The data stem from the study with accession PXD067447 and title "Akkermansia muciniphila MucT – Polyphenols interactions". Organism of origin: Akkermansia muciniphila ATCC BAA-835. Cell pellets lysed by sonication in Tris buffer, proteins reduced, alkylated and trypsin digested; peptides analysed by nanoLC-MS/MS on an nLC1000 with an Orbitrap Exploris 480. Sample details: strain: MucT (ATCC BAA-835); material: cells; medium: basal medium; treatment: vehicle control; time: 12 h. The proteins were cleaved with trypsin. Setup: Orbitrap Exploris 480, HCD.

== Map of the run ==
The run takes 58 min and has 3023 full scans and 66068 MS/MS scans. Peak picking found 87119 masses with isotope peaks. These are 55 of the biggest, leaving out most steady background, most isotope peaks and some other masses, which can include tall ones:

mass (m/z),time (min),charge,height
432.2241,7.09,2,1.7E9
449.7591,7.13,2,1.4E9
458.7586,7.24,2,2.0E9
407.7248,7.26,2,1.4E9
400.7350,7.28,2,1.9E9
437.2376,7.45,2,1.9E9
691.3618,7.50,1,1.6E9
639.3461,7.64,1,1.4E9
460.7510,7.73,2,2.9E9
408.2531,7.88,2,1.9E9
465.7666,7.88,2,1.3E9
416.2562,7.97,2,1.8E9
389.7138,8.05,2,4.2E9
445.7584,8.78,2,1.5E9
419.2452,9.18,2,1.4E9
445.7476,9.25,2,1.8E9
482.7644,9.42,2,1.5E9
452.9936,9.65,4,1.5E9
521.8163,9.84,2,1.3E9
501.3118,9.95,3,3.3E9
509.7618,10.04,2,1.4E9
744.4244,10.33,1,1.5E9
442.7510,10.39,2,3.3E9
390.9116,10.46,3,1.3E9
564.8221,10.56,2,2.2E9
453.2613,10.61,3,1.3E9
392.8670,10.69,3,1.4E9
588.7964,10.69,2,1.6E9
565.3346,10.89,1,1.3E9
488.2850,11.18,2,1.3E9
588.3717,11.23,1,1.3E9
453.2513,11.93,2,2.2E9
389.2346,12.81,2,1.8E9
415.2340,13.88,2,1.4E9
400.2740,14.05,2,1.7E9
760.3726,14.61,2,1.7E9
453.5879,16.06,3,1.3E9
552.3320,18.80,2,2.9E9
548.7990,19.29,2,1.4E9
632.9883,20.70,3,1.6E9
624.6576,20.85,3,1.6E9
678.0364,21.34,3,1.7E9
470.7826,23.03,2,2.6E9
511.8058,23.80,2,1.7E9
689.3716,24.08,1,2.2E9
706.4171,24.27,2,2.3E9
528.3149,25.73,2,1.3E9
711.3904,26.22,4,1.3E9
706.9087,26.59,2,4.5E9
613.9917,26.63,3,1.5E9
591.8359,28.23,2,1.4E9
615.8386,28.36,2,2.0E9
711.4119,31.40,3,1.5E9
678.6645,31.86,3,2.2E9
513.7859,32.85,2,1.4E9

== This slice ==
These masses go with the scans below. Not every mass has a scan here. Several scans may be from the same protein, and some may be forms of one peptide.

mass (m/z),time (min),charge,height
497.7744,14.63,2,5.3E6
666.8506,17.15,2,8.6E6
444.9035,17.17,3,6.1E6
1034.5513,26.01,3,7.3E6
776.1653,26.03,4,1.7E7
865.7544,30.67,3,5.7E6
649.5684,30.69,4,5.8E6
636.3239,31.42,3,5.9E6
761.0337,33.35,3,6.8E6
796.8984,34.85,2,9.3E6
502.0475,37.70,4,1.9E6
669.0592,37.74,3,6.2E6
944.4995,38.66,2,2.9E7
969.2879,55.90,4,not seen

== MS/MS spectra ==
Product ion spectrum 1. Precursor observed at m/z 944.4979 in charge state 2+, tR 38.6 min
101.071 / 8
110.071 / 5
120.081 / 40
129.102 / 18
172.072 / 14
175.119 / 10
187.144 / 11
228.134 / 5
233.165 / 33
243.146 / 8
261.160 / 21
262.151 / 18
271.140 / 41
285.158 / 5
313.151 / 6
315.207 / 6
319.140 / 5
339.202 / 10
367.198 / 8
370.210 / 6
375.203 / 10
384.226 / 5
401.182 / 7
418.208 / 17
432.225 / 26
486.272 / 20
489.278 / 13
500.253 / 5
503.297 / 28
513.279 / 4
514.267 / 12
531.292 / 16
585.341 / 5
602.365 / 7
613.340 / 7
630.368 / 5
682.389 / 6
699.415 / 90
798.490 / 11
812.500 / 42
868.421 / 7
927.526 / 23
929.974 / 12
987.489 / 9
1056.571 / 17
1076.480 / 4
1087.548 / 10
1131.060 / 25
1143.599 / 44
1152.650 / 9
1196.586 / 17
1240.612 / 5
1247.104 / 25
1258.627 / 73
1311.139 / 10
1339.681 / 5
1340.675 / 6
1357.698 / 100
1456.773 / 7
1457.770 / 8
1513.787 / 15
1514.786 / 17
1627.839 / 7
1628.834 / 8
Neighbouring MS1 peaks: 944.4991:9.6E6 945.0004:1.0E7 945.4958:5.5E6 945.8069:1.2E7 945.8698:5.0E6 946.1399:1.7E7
Sequence: FLNGVVDSEDLPLNISR [99%]
Identified fragments: 120.081 immonium F, 172.072 internal-NG, 175.119 y1, 228.134 internal-LN, 233.165 a2, 261.160 b2, 262.151 y2, 271.140 internal-NGV, 285.158 internal-LNG, 370.210 internal-NGVV, 375.203 b3, 384.226 internal-LNGV, 432.225 b4, 489.278 y4, 503.297 a5, 513.279 b5-H2O, 514.267 b5-NH3, 531.292 b5, 585.341 y5-NH3, 602.365 y5, 613.340 b6-NH3, 682.389 y6-NH3, 699.415 y6, 812.500 y7, 927.526 y8, 1056.571 y9, 1076.480 b10, 1143.599 y10, 1240.612 y11-H2O, 1258.627 y11, 1339.681 y12-H2O, 1340.675 y12-NH3, 1357.698 y12, 1456.773 y13, 1457.770 y13 M+1, 1513.787 y14, 1514.786 y14 M+1, 1627.839 y15, 1628.834 y15 M+1

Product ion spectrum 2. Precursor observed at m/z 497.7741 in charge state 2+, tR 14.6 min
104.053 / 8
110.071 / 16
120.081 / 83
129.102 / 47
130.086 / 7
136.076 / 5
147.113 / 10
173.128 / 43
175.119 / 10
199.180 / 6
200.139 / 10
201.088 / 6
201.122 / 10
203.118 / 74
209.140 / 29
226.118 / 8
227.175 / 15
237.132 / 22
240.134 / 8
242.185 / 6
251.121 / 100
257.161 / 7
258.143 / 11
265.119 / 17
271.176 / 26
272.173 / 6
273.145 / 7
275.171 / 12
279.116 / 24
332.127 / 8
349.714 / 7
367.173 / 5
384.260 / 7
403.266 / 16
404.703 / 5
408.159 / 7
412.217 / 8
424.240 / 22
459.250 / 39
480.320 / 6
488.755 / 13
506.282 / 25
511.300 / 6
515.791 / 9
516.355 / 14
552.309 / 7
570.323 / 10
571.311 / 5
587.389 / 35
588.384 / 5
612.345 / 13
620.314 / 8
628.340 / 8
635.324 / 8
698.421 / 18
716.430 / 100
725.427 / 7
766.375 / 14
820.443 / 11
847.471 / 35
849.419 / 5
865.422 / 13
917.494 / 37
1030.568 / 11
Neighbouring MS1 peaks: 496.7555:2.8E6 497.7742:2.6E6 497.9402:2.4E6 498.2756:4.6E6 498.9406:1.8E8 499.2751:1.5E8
Sequence: FMEALKQK [99%]
Identified fragments: 104.053 immonium M, 120.081 immonium F, 129.102 y1-H2O, 130.086 y1-NH3, 147.113 y1, 201.088 internal-EA, 242.185 internal-LK, 251.121 a2, 257.161 y2-H2O, 258.143 y2-NH3, 275.171 y2, 279.116 b2, 332.127 internal-MEA, 349.714 y6-H2O++, 403.266 y3, 408.159 b3, 424.240 y7++, 516.355 y4, 587.389 y5, 698.421 y6-H2O, 716.430 y6, 847.471 y7
Likely also present: HVPQTGFITHQVK, charge 3, m/z 497.94; its peaks: 511.300 y4, 612.345 y5, 620.314 b6, 725.427 y6, 1030.568 y9

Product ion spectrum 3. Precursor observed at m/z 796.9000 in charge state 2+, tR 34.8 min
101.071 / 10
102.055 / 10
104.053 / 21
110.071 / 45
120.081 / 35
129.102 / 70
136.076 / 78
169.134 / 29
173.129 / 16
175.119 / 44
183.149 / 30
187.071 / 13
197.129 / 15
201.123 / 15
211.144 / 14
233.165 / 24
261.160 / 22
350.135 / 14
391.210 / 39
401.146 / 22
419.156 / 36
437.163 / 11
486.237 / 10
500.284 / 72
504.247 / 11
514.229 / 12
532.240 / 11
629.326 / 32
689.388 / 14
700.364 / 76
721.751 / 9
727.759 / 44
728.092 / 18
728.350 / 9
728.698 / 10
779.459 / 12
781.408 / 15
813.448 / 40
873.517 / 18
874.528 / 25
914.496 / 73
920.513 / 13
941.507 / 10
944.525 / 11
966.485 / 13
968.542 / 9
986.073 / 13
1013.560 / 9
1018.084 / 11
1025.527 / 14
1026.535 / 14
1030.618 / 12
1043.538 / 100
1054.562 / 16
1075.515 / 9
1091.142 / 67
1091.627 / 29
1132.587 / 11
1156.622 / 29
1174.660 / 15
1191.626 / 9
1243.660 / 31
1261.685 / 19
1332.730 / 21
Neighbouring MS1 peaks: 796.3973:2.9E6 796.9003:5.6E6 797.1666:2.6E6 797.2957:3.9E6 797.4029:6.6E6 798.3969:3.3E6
Sequence: EGYSIETLAEPLDR [90%]
Identified fragments: 102.055 a1, 136.076 immonium Y, 173.129 internal-SI-CO, 175.119 y1, 183.149 internal-PL-CO, 187.071 b2, 201.123 internal-SI, 211.144 internal-PL, 350.135 b3, 419.156 b4-H2O, 437.163 b4, 500.284 y4, 532.240 b5-H2O, 629.326 y5, 700.364 y6, 813.448 y7, 914.496 y8, 1025.527 y9-H2O, 1026.535 y9-H2O M+1, 1043.538 y9, 1156.622 y10, 1243.660 y11

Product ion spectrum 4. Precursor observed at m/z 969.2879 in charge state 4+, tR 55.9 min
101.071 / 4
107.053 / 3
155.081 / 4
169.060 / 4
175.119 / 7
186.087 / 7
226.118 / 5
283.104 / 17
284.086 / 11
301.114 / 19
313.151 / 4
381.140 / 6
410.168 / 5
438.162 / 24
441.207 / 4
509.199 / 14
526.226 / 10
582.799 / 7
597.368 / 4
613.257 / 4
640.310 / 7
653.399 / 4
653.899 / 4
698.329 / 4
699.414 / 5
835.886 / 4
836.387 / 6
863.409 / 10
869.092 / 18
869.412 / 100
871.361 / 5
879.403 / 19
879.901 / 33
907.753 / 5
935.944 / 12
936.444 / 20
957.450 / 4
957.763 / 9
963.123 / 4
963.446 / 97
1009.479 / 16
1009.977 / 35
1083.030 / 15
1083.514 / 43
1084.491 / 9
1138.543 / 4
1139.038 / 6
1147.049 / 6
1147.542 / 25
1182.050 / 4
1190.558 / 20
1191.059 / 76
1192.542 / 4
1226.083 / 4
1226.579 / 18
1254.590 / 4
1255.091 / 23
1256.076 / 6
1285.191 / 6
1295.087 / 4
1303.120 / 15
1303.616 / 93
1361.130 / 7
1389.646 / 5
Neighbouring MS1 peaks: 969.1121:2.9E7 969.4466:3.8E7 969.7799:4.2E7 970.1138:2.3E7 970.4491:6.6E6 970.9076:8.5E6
Sequence: RVLIDAKPEGLLPEWLRFLNGVVDSEDLPLNISR [60%]
Identified fragments: 175.119 y1, 597.368 b5, 653.399 b12++, 653.899 b12++ M+1, 699.414 y6, 1285.191 y22++

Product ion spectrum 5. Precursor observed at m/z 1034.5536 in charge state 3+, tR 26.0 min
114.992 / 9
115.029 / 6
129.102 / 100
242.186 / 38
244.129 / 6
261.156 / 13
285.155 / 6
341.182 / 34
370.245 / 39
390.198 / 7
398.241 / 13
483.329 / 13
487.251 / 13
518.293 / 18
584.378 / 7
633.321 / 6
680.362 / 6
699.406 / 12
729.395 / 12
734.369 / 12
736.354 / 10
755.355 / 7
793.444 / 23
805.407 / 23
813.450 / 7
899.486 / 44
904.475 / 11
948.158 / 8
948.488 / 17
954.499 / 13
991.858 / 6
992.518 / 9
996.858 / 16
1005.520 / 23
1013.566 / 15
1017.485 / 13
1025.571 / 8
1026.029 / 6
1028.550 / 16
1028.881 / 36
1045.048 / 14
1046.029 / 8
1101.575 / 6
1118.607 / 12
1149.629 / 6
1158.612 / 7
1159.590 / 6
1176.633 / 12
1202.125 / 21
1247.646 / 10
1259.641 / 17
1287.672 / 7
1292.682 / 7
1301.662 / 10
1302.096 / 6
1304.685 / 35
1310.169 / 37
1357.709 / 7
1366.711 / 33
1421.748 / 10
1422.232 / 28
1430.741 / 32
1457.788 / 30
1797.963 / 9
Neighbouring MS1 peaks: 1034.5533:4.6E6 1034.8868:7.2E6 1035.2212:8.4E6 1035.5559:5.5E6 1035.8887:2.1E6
Sequence: LKQLTDSNIYQPDKPLEITVATDKENK [99%]
Identified fragments: 129.102 y1-H2O, 242.186 b2, 244.129 y2-NH3, 261.156 y2, 341.182 internal-PDK, 370.245 b3, 390.198 y3, 483.329 b4, 518.293 y4, 584.378 b5, 633.321 y5, 680.362 internal-PDKPLE, 699.406 b6, 729.395 y13++, 734.369 y6, 793.444 y14++, 805.407 y7, 899.486 y16++, 904.475 y8, 954.499 y17-H2O++, 992.518 b17++, 996.858 y26+++, 1005.520 y9, 1013.566 b9, 1028.550 prec-H2O+++, 1028.881 prec-NH3+++, 1045.048 y18++, 1118.607 y10, 1158.612 y20++, 1159.590 b10-NH3, 1176.633 b10, 1202.125 y21++, 1247.646 y11, 1259.641 y22++, 1287.672 b11-NH3, 1292.682 b23++, 1301.662 y23-NH3++, 1304.685 b11, 1310.169 y23++, 1357.709 y24-H2O++, 1366.711 y24++, 1422.232 y25-NH3++, 1430.741 y25++, 1457.788 y13, 1797.963 y16

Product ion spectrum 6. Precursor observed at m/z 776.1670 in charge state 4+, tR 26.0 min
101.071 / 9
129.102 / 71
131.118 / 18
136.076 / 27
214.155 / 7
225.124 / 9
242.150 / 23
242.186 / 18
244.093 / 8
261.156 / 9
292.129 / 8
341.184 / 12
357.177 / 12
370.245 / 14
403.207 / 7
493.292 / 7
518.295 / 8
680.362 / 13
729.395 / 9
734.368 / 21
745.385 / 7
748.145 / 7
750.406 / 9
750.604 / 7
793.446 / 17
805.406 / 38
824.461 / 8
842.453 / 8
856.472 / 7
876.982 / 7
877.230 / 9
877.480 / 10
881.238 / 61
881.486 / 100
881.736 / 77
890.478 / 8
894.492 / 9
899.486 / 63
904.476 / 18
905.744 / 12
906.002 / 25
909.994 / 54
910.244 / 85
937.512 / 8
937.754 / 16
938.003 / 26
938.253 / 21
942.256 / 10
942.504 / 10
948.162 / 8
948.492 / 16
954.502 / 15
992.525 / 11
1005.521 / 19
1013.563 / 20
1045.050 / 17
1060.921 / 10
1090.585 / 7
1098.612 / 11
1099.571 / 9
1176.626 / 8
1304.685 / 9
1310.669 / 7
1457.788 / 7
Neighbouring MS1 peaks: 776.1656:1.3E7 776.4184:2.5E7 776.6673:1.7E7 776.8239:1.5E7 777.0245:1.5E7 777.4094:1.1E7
The same neutral mass as scan 5, at another charge and at about the same time. The peaks in common include scan 5's y7, y8, y9, y13, y13++, y14++, y16++ and y18++.
Sequence: LKQLTDSNIYQPDKPLEITVATDKENK [99%]
Identified fragments: 101.071 immonium Q, 129.102 y1-H2O, 136.076 immonium Y, 242.186 b2, 261.156 y2, 341.184 internal-PDK, 370.245 b3, 403.207 y7++, 518.295 y4, 680.362 internal-PDKPLE, 729.395 y13++, 734.368 y6, 793.446 y14++, 805.406 y7, 842.453 y15-NH3++, 890.478 y16-H2O++, 899.486 y16++, 904.476 y8, 954.502 y17-H2O++, 992.525 b17++, 1005.521 y9, 1013.563 b9, 1045.050 y18++, 1090.585 b19-H2O++, 1176.626 b10, 1304.685 b11, 1457.788 y13

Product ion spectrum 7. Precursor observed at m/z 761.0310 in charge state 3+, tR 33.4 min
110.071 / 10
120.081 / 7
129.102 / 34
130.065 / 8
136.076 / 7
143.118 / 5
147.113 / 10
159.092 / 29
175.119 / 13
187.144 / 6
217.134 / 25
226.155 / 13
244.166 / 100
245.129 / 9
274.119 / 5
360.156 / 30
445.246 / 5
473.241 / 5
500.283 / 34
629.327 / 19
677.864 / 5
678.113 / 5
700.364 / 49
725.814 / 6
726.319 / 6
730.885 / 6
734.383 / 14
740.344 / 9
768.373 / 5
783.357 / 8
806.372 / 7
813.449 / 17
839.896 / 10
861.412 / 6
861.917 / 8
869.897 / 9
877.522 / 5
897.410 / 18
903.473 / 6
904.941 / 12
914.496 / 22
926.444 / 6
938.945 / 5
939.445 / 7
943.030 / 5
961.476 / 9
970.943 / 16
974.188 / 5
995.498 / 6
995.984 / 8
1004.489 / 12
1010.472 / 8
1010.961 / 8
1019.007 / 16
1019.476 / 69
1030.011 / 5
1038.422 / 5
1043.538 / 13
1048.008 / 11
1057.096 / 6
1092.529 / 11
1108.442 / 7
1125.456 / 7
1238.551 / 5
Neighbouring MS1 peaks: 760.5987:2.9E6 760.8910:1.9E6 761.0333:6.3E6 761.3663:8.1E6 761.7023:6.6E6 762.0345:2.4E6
Compared with scan 3, the neutral mass is about 688.29 Da heavier. Recurring here: that scan's y1, y4, y5, y6, y7, y8 and y9. Shifted by that mass: scan 3's b3 to 1038.422 (b9 here), b4 to 1125.456 (b10 here).
Sequence: WSSDGREGYSIETLAEPLDR [99%]
Identified fragments: 136.076 immonium Y, 159.092 immonium W, 175.119 y1, 274.119 b2, 500.283 y4, 629.327 y5, 700.364 y6, 725.814 b13-H2O++, 726.319 b13-H2O++ M+1, 813.449 y7, 914.496 y8, 1004.489 y18++, 1038.422 b9, 1043.538 y9, 1048.008 y19++, 1108.442 b10-NH3, 1125.456 b10, 1238.551 b11

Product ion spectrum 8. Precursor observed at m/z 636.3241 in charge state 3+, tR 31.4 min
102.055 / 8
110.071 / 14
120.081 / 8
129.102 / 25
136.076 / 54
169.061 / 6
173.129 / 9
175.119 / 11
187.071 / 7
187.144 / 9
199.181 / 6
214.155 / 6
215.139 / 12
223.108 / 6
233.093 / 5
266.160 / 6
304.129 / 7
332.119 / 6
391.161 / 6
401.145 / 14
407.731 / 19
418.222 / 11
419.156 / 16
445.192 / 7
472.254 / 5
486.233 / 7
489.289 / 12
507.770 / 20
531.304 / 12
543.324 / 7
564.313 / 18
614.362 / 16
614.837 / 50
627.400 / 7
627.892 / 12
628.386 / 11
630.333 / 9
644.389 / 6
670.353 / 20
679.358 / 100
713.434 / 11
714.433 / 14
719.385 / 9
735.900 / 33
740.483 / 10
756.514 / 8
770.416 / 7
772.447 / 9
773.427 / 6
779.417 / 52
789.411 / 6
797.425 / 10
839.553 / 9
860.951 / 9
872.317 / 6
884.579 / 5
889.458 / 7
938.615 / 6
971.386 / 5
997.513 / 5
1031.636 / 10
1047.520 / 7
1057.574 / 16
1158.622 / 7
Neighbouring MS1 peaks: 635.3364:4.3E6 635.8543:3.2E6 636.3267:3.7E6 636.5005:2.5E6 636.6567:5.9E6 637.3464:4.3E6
Sequence: EGYSIETLAEPLDRGTR [99%]
Identified fragments: 102.055 a1, 136.076 immonium Y, 169.061 b2-H2O, 175.119 y1, 187.071 b2, 187.144 internal-TL-CO, 215.139 internal-TL, 407.731 y7++, 419.156 b4-H2O, 472.254 y8++, 489.289 y4, 507.770 y9++, 564.313 y10++, 614.837 y11++, 670.353 y12-H2O++, 679.358 y12++, 735.900 y13++, 770.416 y14-H2O++, 779.417 y14++, 797.425 y7-NH3, 860.951 y15++, 889.458 y16++, 997.513 y9-NH3

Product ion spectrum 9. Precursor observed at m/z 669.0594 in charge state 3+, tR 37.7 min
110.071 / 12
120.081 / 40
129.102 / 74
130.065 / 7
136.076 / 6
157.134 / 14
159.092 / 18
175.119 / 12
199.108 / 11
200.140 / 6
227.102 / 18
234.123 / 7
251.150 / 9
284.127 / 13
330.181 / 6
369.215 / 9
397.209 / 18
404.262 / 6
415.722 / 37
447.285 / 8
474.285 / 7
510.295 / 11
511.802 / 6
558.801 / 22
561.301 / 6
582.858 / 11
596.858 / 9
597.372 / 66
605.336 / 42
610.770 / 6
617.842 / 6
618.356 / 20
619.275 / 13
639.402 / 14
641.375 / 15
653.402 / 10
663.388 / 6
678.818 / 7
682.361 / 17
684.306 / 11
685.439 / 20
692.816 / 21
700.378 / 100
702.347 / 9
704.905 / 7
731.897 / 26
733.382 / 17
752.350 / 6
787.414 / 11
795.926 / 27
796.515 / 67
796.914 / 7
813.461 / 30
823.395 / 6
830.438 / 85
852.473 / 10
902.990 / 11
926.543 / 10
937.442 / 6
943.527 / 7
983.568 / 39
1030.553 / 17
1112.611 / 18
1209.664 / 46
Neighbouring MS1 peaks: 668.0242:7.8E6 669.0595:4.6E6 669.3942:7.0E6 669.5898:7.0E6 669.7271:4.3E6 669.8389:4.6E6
Sequence: RVLIDAKPEGLLPEWLR [99%]
Identified fragments: 120.081 b2-NH3++, 159.092 immonium W, 175.119 y1, 199.108 internal-PE-CO, 200.140 internal-AK, 227.102 internal-PE, 284.127 internal-PEG, 397.209 internal-PEGL, 447.285 b8++, 474.285 y3, 510.295 internal-PEGLL, 511.802 b9++, 596.858 b11++, 597.372 b5, 605.336 y10++, 653.402 b12++, 663.388 prec-NH3+++, 682.361 y5-H2O, 700.378 y5, 704.905 y12++, 813.461 y6, 926.543 y7, 983.568 y8, 1112.611 y9, 1209.664 y10
Likely also present: IHDKEEANWNFFLSLPDVDRTK, charge 4, m/z 669.34; its peaks: 251.150 b2, 404.262 y3, 618.356 y5, 733.382 y6, 823.395 b7, 830.438 y7, 937.442 b8, 943.527 y8, 1030.553 y9

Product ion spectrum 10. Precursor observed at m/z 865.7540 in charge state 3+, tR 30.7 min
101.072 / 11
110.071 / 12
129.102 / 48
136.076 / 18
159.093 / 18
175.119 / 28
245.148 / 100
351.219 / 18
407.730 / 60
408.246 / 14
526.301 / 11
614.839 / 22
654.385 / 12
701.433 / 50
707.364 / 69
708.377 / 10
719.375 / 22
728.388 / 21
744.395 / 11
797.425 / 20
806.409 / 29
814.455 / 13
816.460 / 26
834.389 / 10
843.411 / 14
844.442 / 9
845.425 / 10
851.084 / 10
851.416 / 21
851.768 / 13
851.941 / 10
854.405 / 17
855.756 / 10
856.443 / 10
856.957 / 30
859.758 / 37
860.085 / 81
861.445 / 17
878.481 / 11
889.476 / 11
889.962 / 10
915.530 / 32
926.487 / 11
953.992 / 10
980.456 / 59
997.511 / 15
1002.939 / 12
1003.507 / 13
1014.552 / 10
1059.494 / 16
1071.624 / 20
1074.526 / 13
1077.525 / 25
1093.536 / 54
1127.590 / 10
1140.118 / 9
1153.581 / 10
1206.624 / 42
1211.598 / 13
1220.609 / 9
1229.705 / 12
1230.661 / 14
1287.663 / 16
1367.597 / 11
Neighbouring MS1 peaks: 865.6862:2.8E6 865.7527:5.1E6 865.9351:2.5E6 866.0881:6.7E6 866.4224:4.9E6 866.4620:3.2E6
Relative to scan 7, this peptide measures about 314.17 Da heavier. Recurring here: scan 7's y1. Moved by the same mass: scan 7's y4 to 814.455 (y7 here), y6 to 1014.552 (y9 here).
Sequence: WSSDGREGYSIETLAEPLDRGTR [90%]
Identified fragments: 136.076 immonium Y, 159.093 immonium W, 175.119 y1, 245.148 y4++, 407.730 y7++, 614.839 y11++, 797.425 y7-NH3, 814.455 y7, 851.941 y15-H2O++, 859.758 prec-H2O+++, 860.085 prec-NH3+++, 926.487 y8-NH3, 953.992 y17++, 997.511 y9-NH3, 1014.552 y9, 1367.597 b12

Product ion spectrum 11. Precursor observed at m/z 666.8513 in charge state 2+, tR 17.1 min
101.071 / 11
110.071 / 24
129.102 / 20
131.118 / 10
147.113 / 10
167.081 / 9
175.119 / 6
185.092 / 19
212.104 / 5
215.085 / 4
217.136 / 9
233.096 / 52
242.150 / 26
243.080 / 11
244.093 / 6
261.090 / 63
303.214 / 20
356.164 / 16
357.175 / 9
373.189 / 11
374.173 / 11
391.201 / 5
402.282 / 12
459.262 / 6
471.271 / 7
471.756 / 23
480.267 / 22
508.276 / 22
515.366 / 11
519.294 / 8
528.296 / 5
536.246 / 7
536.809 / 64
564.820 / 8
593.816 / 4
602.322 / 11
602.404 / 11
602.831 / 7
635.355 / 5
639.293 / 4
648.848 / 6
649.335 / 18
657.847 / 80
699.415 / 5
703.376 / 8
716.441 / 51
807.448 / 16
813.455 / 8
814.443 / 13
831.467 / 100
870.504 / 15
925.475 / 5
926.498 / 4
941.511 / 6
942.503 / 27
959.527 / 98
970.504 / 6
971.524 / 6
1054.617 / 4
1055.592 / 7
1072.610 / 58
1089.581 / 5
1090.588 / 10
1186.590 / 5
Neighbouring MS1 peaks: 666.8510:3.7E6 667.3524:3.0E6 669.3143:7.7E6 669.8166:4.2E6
Sequence: EMLQDNSLVRK [99%]
Identified fragments: 101.071 immonium Q, 129.102 y1-H2O, 147.113 y1, 233.096 a2, 242.150 internal-LQ, 243.080 b2-H2O, 244.093 internal-QD, 261.090 b2, 303.214 y2, 356.164 b3-H2O, 357.175 internal-LQD, 373.189 internal-MLQ, 374.173 b3, 402.282 y3, 471.756 y8-NH3++, 480.267 y8++, 515.366 y4, 528.296 y9-NH3++, 536.809 y9++, 593.816 y10-NH3++, 602.404 y5, 657.847 prec-H2O++, 699.415 y6-NH3, 716.441 y6, 813.455 y7-H2O, 814.443 y7-NH3, 831.467 y7, 941.511 y8-H2O, 942.503 y8-NH3, 959.527 y8, 1055.592 y9-NH3, 1072.610 y9, 1186.590 b10

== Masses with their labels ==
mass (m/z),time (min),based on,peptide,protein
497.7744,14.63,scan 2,FMEALKQK,htpG
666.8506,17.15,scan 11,EMLQDNSLVRK,htpG
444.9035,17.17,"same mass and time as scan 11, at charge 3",EMLQDNSLVRK,htpG
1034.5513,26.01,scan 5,LKQLTDSNIYQPDKPLEITVATDKENK,htpG
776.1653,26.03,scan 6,LKQLTDSNIYQPDKPLEITVATDKENK,htpG
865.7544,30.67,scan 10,WSSDGREGYSIETLAEPLDRGTR,htpG
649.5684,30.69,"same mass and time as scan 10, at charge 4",WSSDGREGYSIETLAEPLDRGTR,htpG
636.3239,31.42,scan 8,EGYSIETLAEPLDRGTR,htpG
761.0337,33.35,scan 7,WSSDGREGYSIETLAEPLDR,htpG
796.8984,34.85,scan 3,EGYSIETLAEPLDR,htpG
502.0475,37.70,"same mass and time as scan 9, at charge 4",RVLIDAKPEGLLPEWLR,htpG
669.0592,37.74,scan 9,RVLIDAKPEGLLPEWLR,htpG
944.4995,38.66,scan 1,FLNGVVDSEDLPLNISR,htpG
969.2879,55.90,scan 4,RVLIDAKPEGLLPEWLRFLNGVVDSEDLPLNISR (uncertain),"htpG, if the peptide is right"

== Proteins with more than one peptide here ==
- Scans 1, 2, 3, 5, 6, 7, 8, 9, 10 and 11: 9 peptides of Chaperone protein HtpG (htpG, B2UP42). These scans cover residues 47-73, 104-111, 152-174 and 290-334 of its 613 residues. Scan 4 may belong here too.